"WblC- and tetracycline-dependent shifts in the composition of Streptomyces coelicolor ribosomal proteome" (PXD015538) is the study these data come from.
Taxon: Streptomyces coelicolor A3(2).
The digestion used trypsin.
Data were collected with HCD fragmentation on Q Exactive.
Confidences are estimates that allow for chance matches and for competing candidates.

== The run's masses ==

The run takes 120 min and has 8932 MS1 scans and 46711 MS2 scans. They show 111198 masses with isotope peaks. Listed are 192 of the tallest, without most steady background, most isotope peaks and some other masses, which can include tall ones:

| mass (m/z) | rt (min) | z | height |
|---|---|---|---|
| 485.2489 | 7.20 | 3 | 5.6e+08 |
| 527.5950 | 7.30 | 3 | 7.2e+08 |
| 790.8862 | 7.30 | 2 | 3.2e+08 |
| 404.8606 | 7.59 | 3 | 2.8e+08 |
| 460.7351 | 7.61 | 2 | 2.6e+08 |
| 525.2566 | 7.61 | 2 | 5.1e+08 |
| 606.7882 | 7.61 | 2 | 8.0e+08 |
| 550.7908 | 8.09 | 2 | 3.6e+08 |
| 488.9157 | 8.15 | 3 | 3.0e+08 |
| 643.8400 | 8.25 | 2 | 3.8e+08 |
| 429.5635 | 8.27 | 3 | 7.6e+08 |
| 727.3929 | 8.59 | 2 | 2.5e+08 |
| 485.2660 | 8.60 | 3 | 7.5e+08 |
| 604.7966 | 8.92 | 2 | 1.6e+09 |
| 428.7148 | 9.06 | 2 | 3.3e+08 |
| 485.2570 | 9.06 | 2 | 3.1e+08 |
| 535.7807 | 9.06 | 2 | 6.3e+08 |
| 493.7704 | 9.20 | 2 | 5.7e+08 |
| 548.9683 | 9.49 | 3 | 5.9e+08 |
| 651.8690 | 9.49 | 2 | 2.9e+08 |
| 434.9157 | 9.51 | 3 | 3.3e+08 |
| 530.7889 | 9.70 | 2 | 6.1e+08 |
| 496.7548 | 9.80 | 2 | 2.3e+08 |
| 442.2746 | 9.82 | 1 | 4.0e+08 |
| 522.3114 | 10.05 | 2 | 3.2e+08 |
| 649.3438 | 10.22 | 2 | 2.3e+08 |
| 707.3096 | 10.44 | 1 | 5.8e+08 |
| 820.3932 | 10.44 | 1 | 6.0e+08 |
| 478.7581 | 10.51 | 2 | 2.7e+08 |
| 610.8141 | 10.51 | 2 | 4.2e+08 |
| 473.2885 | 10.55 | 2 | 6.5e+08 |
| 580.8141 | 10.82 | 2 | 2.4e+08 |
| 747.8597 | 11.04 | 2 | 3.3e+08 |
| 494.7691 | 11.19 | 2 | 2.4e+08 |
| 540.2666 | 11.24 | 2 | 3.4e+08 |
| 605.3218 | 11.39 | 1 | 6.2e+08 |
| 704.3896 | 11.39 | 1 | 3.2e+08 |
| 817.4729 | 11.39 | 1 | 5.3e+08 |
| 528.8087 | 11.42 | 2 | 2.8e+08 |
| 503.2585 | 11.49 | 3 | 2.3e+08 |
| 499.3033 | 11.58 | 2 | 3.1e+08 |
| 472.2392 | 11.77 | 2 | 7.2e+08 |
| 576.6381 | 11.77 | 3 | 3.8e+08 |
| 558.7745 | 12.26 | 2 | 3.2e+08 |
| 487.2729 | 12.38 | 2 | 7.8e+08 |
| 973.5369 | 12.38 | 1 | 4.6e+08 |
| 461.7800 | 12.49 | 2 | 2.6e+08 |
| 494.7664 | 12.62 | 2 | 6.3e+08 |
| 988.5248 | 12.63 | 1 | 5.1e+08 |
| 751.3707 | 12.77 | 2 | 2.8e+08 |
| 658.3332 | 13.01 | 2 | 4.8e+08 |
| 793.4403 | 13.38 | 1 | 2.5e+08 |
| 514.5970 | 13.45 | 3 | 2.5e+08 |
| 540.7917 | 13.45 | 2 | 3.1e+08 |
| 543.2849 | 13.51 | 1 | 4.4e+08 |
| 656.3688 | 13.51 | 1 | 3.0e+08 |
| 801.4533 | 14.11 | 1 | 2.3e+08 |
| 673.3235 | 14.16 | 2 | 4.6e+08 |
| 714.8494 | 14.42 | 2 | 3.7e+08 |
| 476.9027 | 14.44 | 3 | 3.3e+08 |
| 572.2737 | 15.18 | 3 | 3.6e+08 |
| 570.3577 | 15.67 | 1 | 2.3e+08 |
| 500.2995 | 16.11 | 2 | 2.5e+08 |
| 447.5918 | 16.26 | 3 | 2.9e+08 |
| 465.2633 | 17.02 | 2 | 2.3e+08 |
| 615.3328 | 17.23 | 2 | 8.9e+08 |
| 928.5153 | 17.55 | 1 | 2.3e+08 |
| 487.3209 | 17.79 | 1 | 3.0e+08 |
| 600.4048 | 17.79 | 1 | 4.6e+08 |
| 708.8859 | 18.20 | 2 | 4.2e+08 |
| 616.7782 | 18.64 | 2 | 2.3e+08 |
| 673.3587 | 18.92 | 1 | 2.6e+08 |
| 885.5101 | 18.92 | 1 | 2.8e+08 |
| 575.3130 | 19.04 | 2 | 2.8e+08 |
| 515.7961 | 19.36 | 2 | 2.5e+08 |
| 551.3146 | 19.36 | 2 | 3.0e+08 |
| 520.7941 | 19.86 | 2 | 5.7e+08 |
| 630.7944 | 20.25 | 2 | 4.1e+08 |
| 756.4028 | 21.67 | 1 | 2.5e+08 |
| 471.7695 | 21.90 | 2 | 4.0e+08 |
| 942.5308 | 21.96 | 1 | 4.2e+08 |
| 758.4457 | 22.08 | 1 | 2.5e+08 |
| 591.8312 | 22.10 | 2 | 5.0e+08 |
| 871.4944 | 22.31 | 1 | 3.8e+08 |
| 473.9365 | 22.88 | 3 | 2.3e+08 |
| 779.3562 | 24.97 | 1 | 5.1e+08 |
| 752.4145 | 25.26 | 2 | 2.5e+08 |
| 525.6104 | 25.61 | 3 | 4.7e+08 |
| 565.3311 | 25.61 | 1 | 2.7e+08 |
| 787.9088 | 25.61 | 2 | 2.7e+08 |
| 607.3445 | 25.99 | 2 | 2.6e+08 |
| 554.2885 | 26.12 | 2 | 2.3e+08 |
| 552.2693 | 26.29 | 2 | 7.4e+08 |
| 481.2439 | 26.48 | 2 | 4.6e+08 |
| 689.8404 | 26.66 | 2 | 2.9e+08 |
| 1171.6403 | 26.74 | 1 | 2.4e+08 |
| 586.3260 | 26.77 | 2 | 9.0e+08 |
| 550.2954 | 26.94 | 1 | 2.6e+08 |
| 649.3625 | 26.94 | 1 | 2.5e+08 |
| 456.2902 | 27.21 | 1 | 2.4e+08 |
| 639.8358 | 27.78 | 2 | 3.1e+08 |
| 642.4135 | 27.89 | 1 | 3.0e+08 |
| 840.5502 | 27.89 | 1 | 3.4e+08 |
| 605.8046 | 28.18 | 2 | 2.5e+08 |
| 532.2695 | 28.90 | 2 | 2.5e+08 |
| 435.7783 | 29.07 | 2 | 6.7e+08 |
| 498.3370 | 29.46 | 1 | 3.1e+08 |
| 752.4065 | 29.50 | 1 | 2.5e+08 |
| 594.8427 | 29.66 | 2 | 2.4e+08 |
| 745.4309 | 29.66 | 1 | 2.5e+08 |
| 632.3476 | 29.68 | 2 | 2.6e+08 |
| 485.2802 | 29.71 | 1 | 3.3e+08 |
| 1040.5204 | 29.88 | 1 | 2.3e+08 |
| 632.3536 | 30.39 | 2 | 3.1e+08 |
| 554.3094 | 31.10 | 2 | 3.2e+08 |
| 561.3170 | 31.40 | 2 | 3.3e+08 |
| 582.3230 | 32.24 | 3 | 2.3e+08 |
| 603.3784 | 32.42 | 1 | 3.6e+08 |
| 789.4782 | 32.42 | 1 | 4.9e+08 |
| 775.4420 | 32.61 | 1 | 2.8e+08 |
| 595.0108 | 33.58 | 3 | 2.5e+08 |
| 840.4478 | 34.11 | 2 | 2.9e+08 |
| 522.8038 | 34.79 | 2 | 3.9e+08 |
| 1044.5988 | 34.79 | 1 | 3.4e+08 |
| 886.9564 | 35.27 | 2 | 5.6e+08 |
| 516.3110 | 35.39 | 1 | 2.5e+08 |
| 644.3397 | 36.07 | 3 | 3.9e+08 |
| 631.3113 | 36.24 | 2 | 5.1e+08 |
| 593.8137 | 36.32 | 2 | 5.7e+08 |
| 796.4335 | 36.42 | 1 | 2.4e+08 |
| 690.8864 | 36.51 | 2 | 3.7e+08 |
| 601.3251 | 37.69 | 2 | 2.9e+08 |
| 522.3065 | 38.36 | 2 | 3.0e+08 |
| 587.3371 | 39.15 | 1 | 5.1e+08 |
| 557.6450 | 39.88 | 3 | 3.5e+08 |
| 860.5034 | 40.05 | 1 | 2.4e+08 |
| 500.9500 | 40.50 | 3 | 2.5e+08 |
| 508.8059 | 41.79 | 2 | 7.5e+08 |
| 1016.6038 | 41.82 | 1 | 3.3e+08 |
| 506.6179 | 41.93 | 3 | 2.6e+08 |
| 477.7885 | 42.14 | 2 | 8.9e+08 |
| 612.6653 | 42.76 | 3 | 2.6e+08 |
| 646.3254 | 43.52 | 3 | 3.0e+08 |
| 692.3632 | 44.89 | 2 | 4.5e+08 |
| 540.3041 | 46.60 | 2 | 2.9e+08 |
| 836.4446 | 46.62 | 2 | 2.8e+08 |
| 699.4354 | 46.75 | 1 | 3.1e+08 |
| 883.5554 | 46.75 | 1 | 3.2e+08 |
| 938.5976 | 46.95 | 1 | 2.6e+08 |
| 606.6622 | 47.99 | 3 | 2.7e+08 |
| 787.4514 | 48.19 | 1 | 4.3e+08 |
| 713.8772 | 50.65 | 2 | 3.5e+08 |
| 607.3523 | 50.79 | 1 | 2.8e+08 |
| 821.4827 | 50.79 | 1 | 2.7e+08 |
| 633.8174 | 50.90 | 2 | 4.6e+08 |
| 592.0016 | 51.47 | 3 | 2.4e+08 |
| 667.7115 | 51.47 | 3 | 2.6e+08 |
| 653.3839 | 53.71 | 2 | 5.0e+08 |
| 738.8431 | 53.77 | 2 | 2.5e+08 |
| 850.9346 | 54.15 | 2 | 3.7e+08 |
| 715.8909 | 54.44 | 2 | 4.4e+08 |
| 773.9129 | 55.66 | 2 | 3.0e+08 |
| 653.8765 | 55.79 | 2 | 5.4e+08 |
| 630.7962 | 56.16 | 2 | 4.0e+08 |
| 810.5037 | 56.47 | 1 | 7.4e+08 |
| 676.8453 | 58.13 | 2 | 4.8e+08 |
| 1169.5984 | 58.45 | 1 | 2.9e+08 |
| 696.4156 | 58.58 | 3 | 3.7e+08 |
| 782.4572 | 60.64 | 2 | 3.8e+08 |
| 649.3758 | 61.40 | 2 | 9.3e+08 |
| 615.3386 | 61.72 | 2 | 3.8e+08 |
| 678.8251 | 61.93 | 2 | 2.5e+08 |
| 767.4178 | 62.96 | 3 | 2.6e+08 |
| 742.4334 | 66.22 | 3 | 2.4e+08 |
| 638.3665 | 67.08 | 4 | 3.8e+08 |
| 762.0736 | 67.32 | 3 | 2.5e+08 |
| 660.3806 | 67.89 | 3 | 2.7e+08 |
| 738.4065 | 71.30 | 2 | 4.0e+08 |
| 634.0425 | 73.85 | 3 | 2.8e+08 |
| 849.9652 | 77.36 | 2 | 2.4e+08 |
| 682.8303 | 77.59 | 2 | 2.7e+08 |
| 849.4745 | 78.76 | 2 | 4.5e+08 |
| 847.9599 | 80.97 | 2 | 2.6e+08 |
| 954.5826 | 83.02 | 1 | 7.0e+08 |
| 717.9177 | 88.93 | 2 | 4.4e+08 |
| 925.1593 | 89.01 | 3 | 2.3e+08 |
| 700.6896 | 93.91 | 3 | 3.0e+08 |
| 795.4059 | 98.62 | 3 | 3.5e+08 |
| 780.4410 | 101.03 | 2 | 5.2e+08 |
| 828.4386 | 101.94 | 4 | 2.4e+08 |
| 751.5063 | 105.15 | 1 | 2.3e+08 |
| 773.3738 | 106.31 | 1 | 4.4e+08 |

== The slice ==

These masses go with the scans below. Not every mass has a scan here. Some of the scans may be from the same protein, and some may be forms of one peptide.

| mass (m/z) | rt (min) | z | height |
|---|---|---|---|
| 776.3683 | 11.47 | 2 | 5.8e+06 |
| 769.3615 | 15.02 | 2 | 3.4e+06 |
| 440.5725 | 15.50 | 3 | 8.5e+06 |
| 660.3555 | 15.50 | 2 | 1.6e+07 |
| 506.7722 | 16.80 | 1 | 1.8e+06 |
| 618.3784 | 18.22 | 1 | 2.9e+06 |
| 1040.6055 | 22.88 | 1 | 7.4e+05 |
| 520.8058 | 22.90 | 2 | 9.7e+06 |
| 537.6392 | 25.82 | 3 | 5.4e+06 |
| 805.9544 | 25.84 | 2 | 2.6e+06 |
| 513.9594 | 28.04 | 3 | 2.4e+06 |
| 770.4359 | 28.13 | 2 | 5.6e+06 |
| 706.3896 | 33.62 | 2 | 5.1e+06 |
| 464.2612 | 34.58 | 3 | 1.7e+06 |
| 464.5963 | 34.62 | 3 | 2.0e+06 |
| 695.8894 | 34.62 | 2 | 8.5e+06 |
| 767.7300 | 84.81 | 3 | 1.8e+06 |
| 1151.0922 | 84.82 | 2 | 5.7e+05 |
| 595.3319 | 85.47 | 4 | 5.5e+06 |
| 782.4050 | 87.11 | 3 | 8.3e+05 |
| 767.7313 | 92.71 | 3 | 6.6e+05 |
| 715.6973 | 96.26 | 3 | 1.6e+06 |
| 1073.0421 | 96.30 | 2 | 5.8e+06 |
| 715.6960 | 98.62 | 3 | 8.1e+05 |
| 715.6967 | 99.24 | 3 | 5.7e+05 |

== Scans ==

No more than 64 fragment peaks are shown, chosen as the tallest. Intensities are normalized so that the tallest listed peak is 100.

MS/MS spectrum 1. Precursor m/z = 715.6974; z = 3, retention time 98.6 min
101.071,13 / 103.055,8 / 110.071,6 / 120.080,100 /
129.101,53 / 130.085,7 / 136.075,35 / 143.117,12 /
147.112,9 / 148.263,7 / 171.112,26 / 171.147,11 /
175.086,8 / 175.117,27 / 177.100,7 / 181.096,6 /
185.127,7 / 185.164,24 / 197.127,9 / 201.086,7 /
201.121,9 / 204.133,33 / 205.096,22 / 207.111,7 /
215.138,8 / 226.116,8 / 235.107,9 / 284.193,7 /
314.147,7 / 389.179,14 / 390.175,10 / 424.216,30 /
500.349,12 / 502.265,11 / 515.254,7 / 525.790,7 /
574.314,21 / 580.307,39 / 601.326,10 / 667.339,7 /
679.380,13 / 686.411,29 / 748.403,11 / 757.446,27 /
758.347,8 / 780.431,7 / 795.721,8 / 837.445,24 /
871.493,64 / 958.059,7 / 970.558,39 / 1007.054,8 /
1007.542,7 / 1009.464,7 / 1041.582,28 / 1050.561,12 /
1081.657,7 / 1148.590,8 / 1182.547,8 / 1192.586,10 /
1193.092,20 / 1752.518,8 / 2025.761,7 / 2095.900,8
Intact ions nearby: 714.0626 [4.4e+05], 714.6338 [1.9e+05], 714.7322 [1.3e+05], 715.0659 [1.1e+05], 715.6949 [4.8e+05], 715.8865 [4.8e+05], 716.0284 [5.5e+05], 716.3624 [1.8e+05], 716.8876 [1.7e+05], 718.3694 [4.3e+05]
Interpreted peaks: 147.11 [y1 +K] | 204.13 [y2 +G] | 424.22 [y4 +GY] | 580.31 [y6 +GV] | 679.38 [y7 +V] | 780.43 [y8 +T] | 837.45 [y9 +G] | 235.11 [b2 +FS] | 667.34 [b6] | 129.10 [y1-18] | 130.09 [y1-17] | 748.40 [b7-18] | 207.11 [a2] | 284.19 [int(ALV)] | 120.08 [Imm-F] | 136.08 [Imm-Y]
Likeliest peptide: FSFTALVVVGDGDGTVGVGYGK (confidence 90%)

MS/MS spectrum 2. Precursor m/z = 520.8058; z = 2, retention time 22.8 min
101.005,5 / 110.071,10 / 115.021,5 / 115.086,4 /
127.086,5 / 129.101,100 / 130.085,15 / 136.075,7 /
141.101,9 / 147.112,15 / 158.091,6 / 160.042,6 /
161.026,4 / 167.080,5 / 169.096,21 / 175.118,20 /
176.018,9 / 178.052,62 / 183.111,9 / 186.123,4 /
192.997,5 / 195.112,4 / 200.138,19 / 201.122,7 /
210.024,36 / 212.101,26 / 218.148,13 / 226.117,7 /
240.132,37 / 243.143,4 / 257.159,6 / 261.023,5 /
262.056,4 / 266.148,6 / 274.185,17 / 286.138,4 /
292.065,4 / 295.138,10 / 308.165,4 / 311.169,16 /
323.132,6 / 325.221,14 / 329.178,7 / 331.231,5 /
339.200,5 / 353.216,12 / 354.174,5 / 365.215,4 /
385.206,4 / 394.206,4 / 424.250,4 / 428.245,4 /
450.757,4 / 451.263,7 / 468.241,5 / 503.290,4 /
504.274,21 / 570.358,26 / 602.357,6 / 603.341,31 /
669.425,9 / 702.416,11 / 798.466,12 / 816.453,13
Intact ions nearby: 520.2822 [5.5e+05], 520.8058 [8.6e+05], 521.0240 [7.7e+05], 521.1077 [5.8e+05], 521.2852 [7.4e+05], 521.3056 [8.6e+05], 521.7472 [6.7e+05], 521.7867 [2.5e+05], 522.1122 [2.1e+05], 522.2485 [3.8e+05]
Interpreted peaks: 147.11 [y1 +K] | 218.15 [y2 +A] | 331.23 [y3 +I] | 570.36 [y6 +PAA] | 669.43 [y7 +V] | 798.47 [y8 +E] | 243.14 [b2 +(carb)-AK] | 129.10 [y1-18] | 130.09 [y1-17] | 200.14 [y2-18] | 201.12 [y2-17] | 226.12 [b2-17] | 354.17 [b3-18] | 311.17 [b6-18(2+)]
Likeliest peptide: (carb)-AKEVPAAIAK (confidence 85%); alternatively other (confidence 15%)

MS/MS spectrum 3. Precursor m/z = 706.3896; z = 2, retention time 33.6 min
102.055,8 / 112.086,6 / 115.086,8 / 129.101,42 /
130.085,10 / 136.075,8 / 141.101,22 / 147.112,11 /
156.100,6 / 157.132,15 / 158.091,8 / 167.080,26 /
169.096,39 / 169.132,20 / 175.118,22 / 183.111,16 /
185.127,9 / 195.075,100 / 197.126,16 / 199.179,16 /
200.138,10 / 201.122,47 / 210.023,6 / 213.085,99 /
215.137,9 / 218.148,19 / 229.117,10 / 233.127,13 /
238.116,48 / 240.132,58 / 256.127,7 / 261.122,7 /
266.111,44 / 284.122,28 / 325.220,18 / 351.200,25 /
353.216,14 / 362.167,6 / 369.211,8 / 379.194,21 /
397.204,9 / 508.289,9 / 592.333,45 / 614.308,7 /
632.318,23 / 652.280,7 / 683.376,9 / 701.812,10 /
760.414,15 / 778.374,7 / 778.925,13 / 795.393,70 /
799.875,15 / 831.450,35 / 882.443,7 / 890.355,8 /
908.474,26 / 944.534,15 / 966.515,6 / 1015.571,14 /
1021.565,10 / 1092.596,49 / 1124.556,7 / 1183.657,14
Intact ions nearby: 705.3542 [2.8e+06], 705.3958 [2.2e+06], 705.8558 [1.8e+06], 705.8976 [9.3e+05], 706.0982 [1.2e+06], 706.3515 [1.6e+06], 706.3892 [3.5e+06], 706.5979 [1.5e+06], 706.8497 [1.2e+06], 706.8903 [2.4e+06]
Interpreted peaks: 147.11 [y1 +K] | 218.15 [y2 +A] | 632.32 [y6] | 760.41 [y7 +K] | 831.45 [y8 +A] | 944.53 [y9 +I] | 1015.57 [y10 +A] | 508.29 [y10(2+)] | 1183.66 [y12 +PA] | 592.33 [y12(2+)] | 229.12 [b2 +EV] | 397.20 [b4 +PA] | 129.10 [y1-18] | 130.09 [y1-17] | 200.14 [y2-18] | 614.31 [y6-18] | 379.19 [b4-18] | 102.06 [a1] | 201.12 [a2] | 369.21 [a4] | 240.13 [int(PAA)] | 353.22 [int(PAAI)]
Likeliest peptide: EVPAAIAKGVEEAK (confidence 99%)

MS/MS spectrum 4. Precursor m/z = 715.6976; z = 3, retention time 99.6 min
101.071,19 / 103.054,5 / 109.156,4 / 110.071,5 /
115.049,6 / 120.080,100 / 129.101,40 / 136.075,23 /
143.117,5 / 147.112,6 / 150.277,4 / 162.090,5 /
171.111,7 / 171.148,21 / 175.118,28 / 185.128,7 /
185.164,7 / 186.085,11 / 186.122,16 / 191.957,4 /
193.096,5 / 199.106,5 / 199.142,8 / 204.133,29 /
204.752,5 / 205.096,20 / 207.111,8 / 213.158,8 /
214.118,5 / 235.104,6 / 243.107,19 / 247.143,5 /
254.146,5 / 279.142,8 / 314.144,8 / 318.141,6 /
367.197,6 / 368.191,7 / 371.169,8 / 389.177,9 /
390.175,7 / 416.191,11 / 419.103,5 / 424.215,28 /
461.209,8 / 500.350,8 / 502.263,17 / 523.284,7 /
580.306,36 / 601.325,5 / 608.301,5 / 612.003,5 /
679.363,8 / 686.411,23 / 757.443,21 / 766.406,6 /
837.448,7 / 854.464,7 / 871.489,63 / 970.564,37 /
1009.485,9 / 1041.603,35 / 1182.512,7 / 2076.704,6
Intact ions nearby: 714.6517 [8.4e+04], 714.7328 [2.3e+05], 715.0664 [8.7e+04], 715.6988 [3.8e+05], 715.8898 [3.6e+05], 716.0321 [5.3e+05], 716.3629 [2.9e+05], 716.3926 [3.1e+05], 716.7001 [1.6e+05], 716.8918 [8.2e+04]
Same precursor as scan 1. Recurring here: that scan's b2, y1, y2, y4, y6 and y9.
Interpreted peaks: 147.11 [y1 +K] | 204.13 [y2 +G] | 367.20 [y3 +Y] | 424.22 [y4 +G] | 523.28 [y5 +V] | 580.31 [y6 +G] | 679.36 [y7 +V] | 837.45 [y9 +GT] | 1009.49 [y11 +GD] | 235.10 [b2 +FS] | 766.41 [b7] | 129.10 [y1-18] | 186.12 [y2-18] | 207.11 [a2] | 214.12 [int(GVG)] | 120.08 [Imm-F] | 136.08 [Imm-Y]
Likeliest peptide: FSFTALVVVGDGDGTVGVGYGK (confidence 90%)

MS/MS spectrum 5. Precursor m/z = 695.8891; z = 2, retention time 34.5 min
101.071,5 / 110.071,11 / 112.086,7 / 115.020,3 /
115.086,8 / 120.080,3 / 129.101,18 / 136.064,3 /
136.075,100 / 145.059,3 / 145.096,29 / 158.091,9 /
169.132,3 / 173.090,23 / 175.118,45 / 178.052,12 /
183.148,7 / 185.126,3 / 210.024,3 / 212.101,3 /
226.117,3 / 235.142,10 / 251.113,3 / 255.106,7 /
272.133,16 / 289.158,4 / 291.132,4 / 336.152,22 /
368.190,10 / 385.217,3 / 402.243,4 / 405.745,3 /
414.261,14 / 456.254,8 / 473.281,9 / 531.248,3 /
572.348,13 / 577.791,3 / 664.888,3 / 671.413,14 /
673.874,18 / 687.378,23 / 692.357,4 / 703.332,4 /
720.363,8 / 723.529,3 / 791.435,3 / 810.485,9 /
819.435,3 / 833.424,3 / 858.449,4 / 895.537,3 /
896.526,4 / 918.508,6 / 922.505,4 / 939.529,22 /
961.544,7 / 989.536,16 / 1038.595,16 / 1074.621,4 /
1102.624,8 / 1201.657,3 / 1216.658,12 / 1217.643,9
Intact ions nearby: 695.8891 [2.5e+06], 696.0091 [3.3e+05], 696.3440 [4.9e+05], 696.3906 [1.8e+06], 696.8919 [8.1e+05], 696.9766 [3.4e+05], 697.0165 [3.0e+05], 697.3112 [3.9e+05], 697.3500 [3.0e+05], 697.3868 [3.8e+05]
Interpreted peaks: 175.12 [y1 +R] | 289.16 [y2 +N] | 402.24 [y3 +I] | 473.28 [y4 +A] | 572.35 [y5 +V] | 671.41 [y6 +V] | 414.26 [y7(2+) +R] | 173.09 [b2 +TA] | 336.15 [b3 +Y] | 720.36 [b6 +VER] | 819.44 [b7 +V] | 918.51 [b8 +V] | 989.54 [b9 +A] | 1102.62 [b10 +I] | 1216.66 [b11 +N] | 158.09 [y1-17] | 272.13 [y2-17] | 385.22 [y3-17] | 456.25 [y4-17] | 810.49 [y7-17] | 405.75 [y7-17(2+)] | 939.53 [y8-17] | 1038.60 [y9-17] | 1201.66 [y10-17] | 703.33 [b6-17] | 145.10 [a2] | 791.44 [a7] | 961.54 [a9] | 1074.62 [a10] | 687.38 [prec-17(2+)] | 185.13 [int(AI)] | 112.09 [Imm-R-17] | 136.08 [Imm-Y]
Likeliest peptide: TAYVERVVAINR (confidence 99%)

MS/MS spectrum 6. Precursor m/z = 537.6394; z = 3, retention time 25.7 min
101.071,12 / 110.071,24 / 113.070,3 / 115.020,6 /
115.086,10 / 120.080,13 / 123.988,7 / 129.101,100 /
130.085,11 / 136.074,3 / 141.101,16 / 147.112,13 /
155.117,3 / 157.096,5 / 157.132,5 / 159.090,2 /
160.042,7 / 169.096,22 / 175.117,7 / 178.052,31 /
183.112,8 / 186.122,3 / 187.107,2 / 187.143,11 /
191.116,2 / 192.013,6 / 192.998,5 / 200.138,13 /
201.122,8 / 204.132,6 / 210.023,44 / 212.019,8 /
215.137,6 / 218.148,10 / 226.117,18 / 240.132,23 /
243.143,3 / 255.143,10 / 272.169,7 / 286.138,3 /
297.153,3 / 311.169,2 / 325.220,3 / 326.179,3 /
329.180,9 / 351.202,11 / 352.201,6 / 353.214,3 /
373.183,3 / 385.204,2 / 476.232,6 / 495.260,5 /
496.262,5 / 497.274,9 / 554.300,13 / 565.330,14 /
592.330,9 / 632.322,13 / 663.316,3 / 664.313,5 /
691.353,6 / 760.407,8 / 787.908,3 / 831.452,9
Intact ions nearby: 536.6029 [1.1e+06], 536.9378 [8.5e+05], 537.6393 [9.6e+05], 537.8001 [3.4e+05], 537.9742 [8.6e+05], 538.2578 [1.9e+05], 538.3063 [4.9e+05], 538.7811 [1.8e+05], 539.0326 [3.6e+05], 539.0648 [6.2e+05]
Compared with scan 3, this peptide measures about 199.13 Da heavier. Recurring here: scan 3's y1, y2, y6, y7, y8 and y12(2+).
Interpreted peaks: 147.11 [y1 +K] | 218.15 [y2 +A] | 476.23 [y4 +EE] | 632.32 [y6 +GV] | 760.41 [y7 +K] | 831.45 [y8 +A] | 592.33 [y12(2+)] | 200.14 [b2 +AK] | 329.18 [b3 +E] | 129.10 [y1-18] | 130.09 [y1-17] | 201.12 [y2-17] | 183.11 [b2-17] | 311.17 [b3-18]
Likeliest peptide: AKEVPAAIAKGVEEAK (confidence 99%)

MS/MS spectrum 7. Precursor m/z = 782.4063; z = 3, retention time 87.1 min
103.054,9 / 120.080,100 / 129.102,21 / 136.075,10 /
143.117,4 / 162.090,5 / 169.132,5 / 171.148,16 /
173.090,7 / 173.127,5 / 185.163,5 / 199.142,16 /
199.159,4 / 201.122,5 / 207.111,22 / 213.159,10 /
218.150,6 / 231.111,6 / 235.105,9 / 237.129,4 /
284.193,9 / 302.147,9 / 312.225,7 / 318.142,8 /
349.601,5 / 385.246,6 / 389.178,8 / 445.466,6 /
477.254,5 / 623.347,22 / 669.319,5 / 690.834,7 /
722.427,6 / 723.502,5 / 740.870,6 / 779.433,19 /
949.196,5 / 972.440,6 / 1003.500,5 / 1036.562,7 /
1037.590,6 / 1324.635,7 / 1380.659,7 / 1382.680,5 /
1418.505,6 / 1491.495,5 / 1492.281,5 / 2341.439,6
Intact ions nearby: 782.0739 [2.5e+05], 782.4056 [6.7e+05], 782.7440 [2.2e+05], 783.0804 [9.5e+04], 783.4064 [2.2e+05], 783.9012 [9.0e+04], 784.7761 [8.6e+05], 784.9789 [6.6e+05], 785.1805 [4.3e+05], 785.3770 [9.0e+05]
Interpreted peaks: 218.15 [y2 +AK] | 623.35 [y6] | 779.43 [y8 +GV] | 1036.56 [y11 +GTV] | 1380.66 [y15] | 690.83 [y15(2+)] | 235.11 [b2 +FS] | 129.10 [y1-18] | 201.12 [y2-17] | 207.11 [a2] | 171.15 [int(VV-28)] | 173.09 [int(TA)] | 185.16 [int(LV-28)] | 199.14 [int(VV)] | 213.16 [int(LV)] | 284.19 [int(ALV)] | 312.23 [int(LVV)] | 120.08 [Imm-F] | 136.08 [Imm-Y]
Likeliest peptide: FSFTALVVVGDGDGTVGVGYGKAK as its M+1 isotope (confidence 90%)

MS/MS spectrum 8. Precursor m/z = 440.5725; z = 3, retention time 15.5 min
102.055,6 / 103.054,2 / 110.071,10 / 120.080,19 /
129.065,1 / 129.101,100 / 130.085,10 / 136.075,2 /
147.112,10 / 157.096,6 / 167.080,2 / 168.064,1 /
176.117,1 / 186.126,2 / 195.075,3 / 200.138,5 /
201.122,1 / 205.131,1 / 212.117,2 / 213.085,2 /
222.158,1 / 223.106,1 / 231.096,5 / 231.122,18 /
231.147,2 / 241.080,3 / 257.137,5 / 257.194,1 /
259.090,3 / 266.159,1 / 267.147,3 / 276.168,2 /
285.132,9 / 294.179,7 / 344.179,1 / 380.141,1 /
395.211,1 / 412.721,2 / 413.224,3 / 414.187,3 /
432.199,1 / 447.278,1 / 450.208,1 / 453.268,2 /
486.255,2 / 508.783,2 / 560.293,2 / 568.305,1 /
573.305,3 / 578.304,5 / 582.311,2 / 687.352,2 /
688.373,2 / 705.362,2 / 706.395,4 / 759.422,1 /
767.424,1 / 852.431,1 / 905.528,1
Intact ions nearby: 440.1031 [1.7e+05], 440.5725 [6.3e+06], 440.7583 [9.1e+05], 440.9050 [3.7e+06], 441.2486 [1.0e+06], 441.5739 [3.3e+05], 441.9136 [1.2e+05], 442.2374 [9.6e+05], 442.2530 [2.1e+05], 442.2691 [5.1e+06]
Interpreted peaks: 147.11 [y1 +K] | 294.18 [y2 +F] | 578.30 [y4 +HF] | 706.40 [y5 +K] | 905.53 [y7 +AK] | 453.27 [y7(2+)] | 582.31 [y9(2+) +EE] | 157.10 [b2 +GV] | 130.09 [y1-17] | 276.17 [y2-18] | 560.29 [y4-18] | 508.78 [y8-18(2+)] | 573.31 [y9-18(2+)] | 129.10 [a2] | 200.14 [int(AK)] | 231.10 [int(EE-28)] | 241.08 [int(EE-18)] | 257.14 [int(HF-28)] | 257.19 [int(KK)] | 259.09 [int(EE)] | 266.16 [int(KH)] | 285.13 [int(HF)] | 413.22 [int(KHF)] | 432.20 [int(HFF)] | 102.06 [Imm-E] | 110.07 [Imm-H] | 120.08 [Imm-F]
Likeliest peptide: GVEEAKKHFFK (confidence 99%)

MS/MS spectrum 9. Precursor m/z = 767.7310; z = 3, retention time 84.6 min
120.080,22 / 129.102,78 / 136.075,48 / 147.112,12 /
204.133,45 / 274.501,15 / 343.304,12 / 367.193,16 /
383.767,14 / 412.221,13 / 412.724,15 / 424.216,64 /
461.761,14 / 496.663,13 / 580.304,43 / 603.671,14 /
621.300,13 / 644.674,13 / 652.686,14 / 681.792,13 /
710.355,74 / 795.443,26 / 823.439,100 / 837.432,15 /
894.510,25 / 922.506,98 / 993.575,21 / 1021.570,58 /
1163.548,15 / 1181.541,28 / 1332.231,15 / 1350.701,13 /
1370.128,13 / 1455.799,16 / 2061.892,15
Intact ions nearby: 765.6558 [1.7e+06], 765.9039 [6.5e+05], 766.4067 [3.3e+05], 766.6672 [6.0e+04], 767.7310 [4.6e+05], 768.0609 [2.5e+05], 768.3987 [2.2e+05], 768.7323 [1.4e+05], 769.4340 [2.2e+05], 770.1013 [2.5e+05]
Relative to scan 4, the neutral mass is about 156.10 Da heavier. Recurring here: scan 4's y1, y2, y3, y4, y6 and y9. Moved by the same mass: that scan's b7 to 922.51 (b8 here).
Interpreted peaks: 147.11 [y1 +K] | 204.13 [y2 +G] | 367.19 [y3 +Y] | 424.22 [y4 +G] | 580.30 [y6 +GV] | 837.43 [y9 +GTV] | 1181.54 [y13] | 710.36 [b6] | 823.44 [b7 +L] | 412.22 [b7(2+)] | 922.51 [b8 +V] | 461.76 [b8(2+)] | 1021.57 [b9 +V] | 129.10 [y1-18] | 795.44 [a7] | 894.51 [a8] | 993.58 [a9] | 120.08 [Imm-F] | 136.08 [Imm-Y]
Likeliest peptide: RFSFTALVVVGDGDGTVGVGYGK (confidence 99%)

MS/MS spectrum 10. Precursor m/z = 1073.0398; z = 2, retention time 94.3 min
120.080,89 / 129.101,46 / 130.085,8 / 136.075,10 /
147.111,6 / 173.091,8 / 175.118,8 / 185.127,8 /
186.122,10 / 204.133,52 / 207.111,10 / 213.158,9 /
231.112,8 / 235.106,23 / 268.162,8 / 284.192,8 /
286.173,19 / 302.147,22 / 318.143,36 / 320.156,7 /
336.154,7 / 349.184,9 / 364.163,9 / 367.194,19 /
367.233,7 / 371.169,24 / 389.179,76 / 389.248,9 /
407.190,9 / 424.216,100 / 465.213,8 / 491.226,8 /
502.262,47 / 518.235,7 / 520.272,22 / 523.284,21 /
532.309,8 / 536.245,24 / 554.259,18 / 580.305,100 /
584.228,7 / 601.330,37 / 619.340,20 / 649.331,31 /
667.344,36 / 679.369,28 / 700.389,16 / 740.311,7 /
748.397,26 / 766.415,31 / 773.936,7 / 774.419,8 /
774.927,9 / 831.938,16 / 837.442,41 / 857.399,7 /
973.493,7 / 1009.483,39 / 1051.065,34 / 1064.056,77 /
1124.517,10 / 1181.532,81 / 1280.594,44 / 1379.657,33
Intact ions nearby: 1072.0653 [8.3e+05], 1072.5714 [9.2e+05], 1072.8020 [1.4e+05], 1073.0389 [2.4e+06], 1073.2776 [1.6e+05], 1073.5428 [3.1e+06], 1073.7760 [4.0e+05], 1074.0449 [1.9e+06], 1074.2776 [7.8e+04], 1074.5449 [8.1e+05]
Same neutral mass as scan 1, in a different charge state, but 4 min earlier. The peaks in common include scan 1's b2, b6, y1, y2, y4, y6, y7 and y9.
Interpreted peaks: 147.11 [y1 +K] | 204.13 [y2 +G] | 367.19 [y3 +Y] | 424.22 [y4 +G] | 523.28 [y5 +V] | 580.31 [y6 +G] | 679.37 [y7 +V] | 837.44 [y9 +GT] | 1009.48 [y11 +GD] | 1124.52 [y12 +D] | 1181.53 [y13 +G] | 1280.59 [y14 +V] | 1379.66 [y15 +V] | 831.94 [y18(2+) +ALV] | 235.11 [b2 +FS] | 554.26 [b5 +FTA] | 667.34 [b6 +L] | 766.42 [b7 +V] | 129.10 [y1-18] | 130.09 [y1-17] | 186.12 [y2-18] | 349.18 [y3-18] | 407.19 [y4-17] | 364.16 [b3-18] | 465.21 [b4-18] | 536.25 [b5-18] | 649.33 [b6-18] | 748.40 [b7-18] | 207.11 [a2] | 1064.06 [prec-18(2+)] | 173.09 [int(TA)] | 185.13 [int(AL)] | 213.16 [int(LV)] | 268.16 [int(TAL-18)] | 286.17 [int(TAL)] | 302.15 [int(FTA-18)] | 318.14 [int(SFT-18)] | 320.16 [int(FTA)] | 336.15 [int(SFT)] | 120.08 [Imm-F] | 136.08 [Imm-Y]
Likeliest peptide: FSFTALVVVGDGDGTVGVGYGK (confidence 99%)

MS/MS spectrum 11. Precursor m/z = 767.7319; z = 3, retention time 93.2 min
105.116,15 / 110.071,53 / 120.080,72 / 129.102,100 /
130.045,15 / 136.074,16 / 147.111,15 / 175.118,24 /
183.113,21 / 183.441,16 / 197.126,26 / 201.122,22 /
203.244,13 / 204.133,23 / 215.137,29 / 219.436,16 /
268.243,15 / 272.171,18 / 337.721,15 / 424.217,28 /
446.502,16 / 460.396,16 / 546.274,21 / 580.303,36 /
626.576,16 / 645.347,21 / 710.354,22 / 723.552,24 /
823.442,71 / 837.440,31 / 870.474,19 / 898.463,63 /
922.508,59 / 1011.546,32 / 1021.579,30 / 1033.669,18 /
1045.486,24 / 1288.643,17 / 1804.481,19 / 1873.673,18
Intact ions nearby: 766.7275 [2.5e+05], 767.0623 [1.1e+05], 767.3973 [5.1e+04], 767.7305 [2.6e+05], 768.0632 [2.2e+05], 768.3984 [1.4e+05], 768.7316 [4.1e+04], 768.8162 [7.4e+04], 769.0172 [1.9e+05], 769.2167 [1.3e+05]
The same precursor as scan 9, but 9 min later. Shared peaks include scan 9's b7, b8, b9, y1, y2, y4, y6 and y9.
Interpreted peaks: 147.11 [y1 +K] | 204.13 [y2 +G] | 424.22 [y4 +GY] | 580.30 [y6 +GV] | 837.44 [y9 +GTV] | 710.35 [b6] | 823.44 [b7 +L] | 922.51 [b8 +V] | 1021.58 [b9 +V] | 129.10 [y1-18] | 120.08 [Imm-F] | 136.07 [Imm-Y]
Likeliest peptide: RFSFTALVVVGDGDGTVGVGYGK (confidence 90%)
Further peaks fit a co-eluting peptide: SGLRQVQEILEGVEDVHFSR/3 at m/z 766.73, with 175.12 [y1] | 546.27 [y4] | 645.35 [y5] | 898.46 [b8] | 1011.55 [b9]

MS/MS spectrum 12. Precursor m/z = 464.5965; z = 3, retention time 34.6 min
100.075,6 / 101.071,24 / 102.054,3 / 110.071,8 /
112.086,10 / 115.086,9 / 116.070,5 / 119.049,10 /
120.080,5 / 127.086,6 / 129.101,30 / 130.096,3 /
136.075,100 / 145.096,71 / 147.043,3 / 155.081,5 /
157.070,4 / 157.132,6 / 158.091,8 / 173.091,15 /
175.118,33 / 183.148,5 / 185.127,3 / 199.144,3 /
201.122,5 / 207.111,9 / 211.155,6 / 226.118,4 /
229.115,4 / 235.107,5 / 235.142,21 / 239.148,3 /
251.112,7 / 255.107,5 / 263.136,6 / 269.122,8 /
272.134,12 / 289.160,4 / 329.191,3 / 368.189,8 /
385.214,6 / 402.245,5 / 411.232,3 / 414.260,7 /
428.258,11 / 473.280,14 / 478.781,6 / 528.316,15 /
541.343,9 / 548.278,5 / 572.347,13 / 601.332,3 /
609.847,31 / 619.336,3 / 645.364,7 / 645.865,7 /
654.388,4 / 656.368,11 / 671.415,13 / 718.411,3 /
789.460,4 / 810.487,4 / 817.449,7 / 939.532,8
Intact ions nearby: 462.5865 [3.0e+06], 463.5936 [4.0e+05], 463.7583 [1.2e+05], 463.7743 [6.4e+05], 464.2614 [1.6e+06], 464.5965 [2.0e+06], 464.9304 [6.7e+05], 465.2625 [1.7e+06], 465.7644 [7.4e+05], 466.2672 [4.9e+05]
Interpreted peaks: 175.12 [y1 +R] | 289.16 [y2 +N] | 402.25 [y3 +I] | 473.28 [y4 +A] | 572.35 [y5 +V] | 671.42 [y6 +V] | 414.26 [y7(2+) +R] | 478.78 [y8(2+) +E] | 528.32 [y9(2+) +V] | 609.85 [y10(2+) +Y] | 645.36 [y11(2+) +A] | 173.09 [b2 +TA] | 158.09 [y1-17] | 272.13 [y2-17] | 385.21 [y3-17] | 654.39 [y6-17] | 810.49 [y7-17] | 939.53 [y8-17] | 601.33 [y10-17(2+)] | 155.08 [b2-18] | 145.10 [a2] | 157.13 [int(AI-28)] | 185.13 [int(AI)] | 199.14 [int(VV)] | 201.12 [int(VE-28)] | 207.11 [int(AY-28)] | 229.12 [int(VE)] | 235.11 [int(AY)] | 235.14 [int(YV-28)] | 263.14 [int(YV)] | 548.28 [int(YVER)] | 102.05 [Imm-E] | 112.09 [Imm-R-17] | 136.08 [Imm-Y] | 645.87 [y11(2+) M+1]
Likeliest peptide: TAYVERVVAINR as its M+1 isotope (confidence 99%)

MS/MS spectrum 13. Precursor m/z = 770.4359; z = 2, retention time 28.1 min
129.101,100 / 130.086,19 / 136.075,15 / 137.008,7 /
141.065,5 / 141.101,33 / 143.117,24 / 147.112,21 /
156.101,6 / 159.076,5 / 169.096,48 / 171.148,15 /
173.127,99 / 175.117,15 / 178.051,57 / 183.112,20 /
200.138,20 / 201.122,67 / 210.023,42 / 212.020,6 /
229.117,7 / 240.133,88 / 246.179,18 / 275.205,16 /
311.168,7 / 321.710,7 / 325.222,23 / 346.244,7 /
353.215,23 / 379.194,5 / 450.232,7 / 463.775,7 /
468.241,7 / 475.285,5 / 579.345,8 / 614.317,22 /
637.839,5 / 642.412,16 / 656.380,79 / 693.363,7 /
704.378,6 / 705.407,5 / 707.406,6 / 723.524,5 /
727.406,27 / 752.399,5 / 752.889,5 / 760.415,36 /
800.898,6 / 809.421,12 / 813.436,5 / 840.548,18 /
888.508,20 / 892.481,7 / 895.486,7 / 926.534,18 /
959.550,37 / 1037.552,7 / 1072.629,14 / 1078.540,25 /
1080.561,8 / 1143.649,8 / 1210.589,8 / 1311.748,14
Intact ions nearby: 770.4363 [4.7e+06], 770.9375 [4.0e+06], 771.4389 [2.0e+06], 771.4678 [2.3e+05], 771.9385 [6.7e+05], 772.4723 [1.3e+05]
Against scan 3, this peptide measures about 128.09 Da heavier. The peaks in common include scan 3's b2 and y1. Moved by the same mass: scan 3's y2 to 346.24 (y3 here), y6 to 760.42 (y7 here), y7 to 888.51 (y8 here), y8 to 959.55 (y9 here), y9 to 1072.63 (y10 here).
Interpreted peaks: 147.11 [y1 +K] | 275.21 [y2 +K] | 346.24 [y3 +A] | 475.29 [y4 +E] | 760.42 [y7 +GVE] | 888.51 [y8 +K] | 959.55 [y9 +A] | 1072.63 [y10 +I] | 1311.75 [y13 +PAA] | 656.38 [y13(2+)] | 229.12 [b2 +EV] | 468.24 [b5 +PAA] | 129.10 [y1-18] | 130.09 [y1-17] | 379.19 [b4-18] | 450.23 [b5-18] | 201.12 [a2] | 240.13 [int(PAA)] | 353.22 [int(PAAI)]
Likeliest peptide: EVPAAIAKGVEEAKK (confidence 99%)

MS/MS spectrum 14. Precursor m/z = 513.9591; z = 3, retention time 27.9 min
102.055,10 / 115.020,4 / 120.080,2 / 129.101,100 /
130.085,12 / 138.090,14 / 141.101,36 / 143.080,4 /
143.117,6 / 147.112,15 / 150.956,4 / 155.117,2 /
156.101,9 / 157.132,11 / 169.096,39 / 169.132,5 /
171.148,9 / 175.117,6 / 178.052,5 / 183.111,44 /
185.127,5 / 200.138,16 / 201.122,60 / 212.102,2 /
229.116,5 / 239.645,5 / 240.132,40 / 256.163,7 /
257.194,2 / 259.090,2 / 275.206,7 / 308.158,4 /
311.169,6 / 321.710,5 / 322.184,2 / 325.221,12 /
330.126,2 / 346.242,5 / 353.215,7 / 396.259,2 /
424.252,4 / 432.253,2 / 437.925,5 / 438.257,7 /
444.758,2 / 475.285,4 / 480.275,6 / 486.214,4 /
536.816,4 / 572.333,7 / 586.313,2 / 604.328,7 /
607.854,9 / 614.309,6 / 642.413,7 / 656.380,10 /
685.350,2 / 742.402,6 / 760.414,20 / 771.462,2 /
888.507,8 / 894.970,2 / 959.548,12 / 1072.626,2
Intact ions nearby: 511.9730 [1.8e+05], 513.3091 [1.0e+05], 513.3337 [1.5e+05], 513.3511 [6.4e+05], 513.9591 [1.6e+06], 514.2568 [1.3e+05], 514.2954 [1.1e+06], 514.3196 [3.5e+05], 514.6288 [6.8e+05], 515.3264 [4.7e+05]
The same neutral mass as scan 13, in a different charge state and at about the same time. The peaks in common include that scan's y2, y3, y4, y7, y8, y9, y10 and y13(2+).
Interpreted peaks: 147.11 [y1 +K] | 275.21 [y2 +K] | 346.24 [y3 +A] | 475.29 [y4 +E] | 604.33 [y5 +E] | 760.41 [y7 +GV] | 888.51 [y8 +K] | 444.76 [y8(2+)] | 959.55 [y9 +A] | 480.28 [y9(2+)] | 1072.63 [y10 +I] | 536.82 [y10(2+)] | 572.33 [y11(2+) +A] | 607.85 [y12(2+) +A] | 656.38 [y13(2+) +P] | 437.93 [y13(3+)] | 229.12 [b2 +EV] | 129.10 [y1-18] | 130.09 [y1-17] | 257.19 [y2-18] | 586.31 [y5-18] | 742.40 [y7-18] | 308.16 [b3-18] | 102.06 [a1] | 201.12 [a2] | 240.13 [int(PAA)] | 256.16 [int(AAI)] | 330.13 [int(EEA)] | 353.22 [int(PAAI)] | 424.25 [int(PAAIA)] | 438.26 [y13(3+) M+1]
Likeliest peptide: EVPAAIAKGVEEAKK (confidence 99%)

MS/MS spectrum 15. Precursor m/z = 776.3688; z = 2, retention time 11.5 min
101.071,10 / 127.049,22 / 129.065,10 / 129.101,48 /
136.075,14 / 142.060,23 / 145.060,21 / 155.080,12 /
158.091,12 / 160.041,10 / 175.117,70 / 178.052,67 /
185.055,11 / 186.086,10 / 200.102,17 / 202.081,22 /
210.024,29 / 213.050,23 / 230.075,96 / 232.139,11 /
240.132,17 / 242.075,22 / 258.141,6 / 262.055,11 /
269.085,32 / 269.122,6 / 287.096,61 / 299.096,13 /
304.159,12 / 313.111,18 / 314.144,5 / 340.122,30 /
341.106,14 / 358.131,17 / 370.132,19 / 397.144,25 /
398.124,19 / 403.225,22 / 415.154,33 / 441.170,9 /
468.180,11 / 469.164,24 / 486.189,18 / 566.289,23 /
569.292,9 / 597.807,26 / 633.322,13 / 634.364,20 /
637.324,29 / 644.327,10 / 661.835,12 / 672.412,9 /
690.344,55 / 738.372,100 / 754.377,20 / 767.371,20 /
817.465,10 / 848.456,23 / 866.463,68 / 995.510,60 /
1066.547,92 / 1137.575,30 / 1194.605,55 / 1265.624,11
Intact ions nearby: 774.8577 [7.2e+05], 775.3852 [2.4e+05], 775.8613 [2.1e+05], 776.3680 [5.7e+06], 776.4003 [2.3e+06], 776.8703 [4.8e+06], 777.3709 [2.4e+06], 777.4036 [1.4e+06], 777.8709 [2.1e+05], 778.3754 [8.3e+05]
Interpreted peaks: 175.12 [y1 +R] | 304.16 [y2 +E] | 403.23 [y3 +V] | 566.29 [y4 +Y] | 637.32 [y5 +A] | 738.37 [y6 +T] | 866.46 [y7 +K] | 995.51 [y8 +E] | 1066.55 [y9 +A] | 1137.58 [y10 +A] | 569.29 [y10(2+)] | 1194.61 [y11 +G] | 597.81 [y11(2+)] | 1265.62 [y12 +A] | 633.32 [y12(2+)] | 661.84 [y13(2+) +G] | 690.34 [y14(2+) +G] | 230.08 [b2 +D(cam)G] | 287.10 [b3 +G] | 358.13 [b4 +A] | 415.15 [b5 +G] | 486.19 [b6 +A] | 158.09 [y1-17] | 848.46 [y7-18] | 269.09 [b3-18] | 340.12 [b4-18] | 397.14 [b5-18] | 468.18 [b6-18] | 145.06 [a1] | 202.08 [a2] | 767.37 [prec-18(2+)] | 101.07 [int(GA-28)] | 129.07 [int(GA)] | 186.09 [int(GGA)] | 200.10 [int(AGA)] | 240.13 [int(EK-18)] | 258.14 [int(EK)] | 136.08 [Imm-Y]
Likeliest peptide: D(cam)GGAGAAEKTAYVER (confidence 45%); alternatively (cam)-DGGAGAAEKTAYVER (confidence 45%)
These differ only in where the modification sits.

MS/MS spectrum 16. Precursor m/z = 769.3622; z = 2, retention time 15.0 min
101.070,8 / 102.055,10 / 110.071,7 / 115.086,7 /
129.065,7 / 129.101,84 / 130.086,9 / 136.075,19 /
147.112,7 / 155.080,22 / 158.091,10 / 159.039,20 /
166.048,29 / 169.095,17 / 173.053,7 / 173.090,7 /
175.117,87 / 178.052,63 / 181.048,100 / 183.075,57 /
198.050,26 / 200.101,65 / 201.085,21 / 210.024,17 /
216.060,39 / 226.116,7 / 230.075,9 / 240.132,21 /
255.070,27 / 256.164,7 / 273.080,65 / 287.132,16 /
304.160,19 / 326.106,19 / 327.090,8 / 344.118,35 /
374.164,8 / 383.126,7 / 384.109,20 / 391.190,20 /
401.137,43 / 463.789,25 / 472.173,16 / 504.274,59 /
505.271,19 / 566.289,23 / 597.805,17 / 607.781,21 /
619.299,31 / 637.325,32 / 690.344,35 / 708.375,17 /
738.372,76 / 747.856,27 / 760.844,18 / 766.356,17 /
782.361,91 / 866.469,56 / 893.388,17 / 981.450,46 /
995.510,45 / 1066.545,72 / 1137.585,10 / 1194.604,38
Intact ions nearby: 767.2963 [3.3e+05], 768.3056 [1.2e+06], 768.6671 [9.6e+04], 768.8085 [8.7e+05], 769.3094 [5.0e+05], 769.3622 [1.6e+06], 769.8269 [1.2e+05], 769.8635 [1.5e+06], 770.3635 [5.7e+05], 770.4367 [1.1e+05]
Interpreted peaks: 175.12 [y1 +R] | 304.16 [y2 +E] | 566.29 [y4 +YV] | 637.33 [y5 +A] | 738.37 [y6 +T] | 866.47 [y7 +K] | 995.51 [y8 +E] | 1066.55 [y9 +A] | 1137.59 [y10 +A] | 1194.60 [y11 +G] | 597.81 [y11(2+)] | 690.34 [y14(2+) +GGA] | 159.04 [b1 +(carb)-D] | 216.06 [b2 +G] | 273.08 [b3 +G] | 344.12 [b4 +A] | 401.14 [b5 +G] | 472.17 [b6 +A] | 158.09 [y1-17] | 287.13 [y2-17] | 198.05 [b2-18] | 255.07 [b3-18] | 326.11 [b4-18] | 383.13 [b5-18] | 760.84 [prec-17(2+)] | 101.07 [int(GA-28)] | 129.07 [int(GA)] | 155.08 [int(TA-18)] | 173.09 [int(TA)] | 183.08 [int(AE-18)] | 200.10 [int(AGA)] | 201.09 [int(AE)] | 102.06 [Imm-E] | 136.08 [Imm-Y]
Likeliest peptide: (carb)-DGGAGAAEKTAYVER (confidence 90%)

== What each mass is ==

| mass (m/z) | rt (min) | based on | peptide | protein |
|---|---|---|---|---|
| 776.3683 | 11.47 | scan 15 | D(cam)GGAGAAEKTAYVER (site uncertain) | rpsE |
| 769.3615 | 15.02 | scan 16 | (carb)-DGGAGAAEKTAYVER | rpsE |
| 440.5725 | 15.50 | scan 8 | GVEEAKKHFFK | rpsE |
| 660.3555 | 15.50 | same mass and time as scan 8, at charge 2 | GVEEAKKHFFK | rpsE |
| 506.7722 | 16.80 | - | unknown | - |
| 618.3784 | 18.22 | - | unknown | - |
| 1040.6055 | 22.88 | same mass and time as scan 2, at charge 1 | (carb)-AKEVPAAIAK | rpsE |
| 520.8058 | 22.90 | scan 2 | (carb)-AKEVPAAIAK | rpsE |
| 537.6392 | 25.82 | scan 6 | AKEVPAAIAKGVEEAK | rpsE |
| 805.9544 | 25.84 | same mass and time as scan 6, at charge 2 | AKEVPAAIAKGVEEAK | rpsE |
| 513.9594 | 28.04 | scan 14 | EVPAAIAKGVEEAKK | rpsE |
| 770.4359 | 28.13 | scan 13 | EVPAAIAKGVEEAKK | rpsE |
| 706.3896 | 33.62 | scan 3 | EVPAAIAKGVEEAK | rpsE |
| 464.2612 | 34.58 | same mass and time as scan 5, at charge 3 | TAYVERVVAINR | rpsE |
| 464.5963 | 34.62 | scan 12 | TAYVERVVAINR as its M+1 isotope | rpsE |
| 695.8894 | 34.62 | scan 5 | TAYVERVVAINR | rpsE |
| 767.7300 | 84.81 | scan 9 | RFSFTALVVVGDGDGTVGVGYGK | rpsE |
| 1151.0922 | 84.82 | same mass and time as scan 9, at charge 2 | RFSFTALVVVGDGDGTVGVGYGK | rpsE |
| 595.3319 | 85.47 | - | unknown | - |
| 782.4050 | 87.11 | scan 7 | FSFTALVVVGDGDGTVGVGYGKAK as its M+1 isotope | rpsE |
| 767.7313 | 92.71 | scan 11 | RFSFTALVVVGDGDGTVGVGYGK | rpsE |
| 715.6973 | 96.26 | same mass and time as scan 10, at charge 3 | FSFTALVVVGDGDGTVGVGYGK | rpsE |
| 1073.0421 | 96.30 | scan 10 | FSFTALVVVGDGDGTVGVGYGK | rpsE |
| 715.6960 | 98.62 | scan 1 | FSFTALVVVGDGDGTVGVGYGK | rpsE |
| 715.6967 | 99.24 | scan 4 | FSFTALVVVGDGDGTVGVGYGK | rpsE |

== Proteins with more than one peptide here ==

- Scans 1, 2, 3, 4, 5, 6, 7, 8, 9, 10, 11, 12, 13, 14, 15 and 16: 10 peptides of Small ribosomal subunit protein uS5 (rpsE, P46790). These scans cover residues 23-43 and 53-96 of its 201 residues.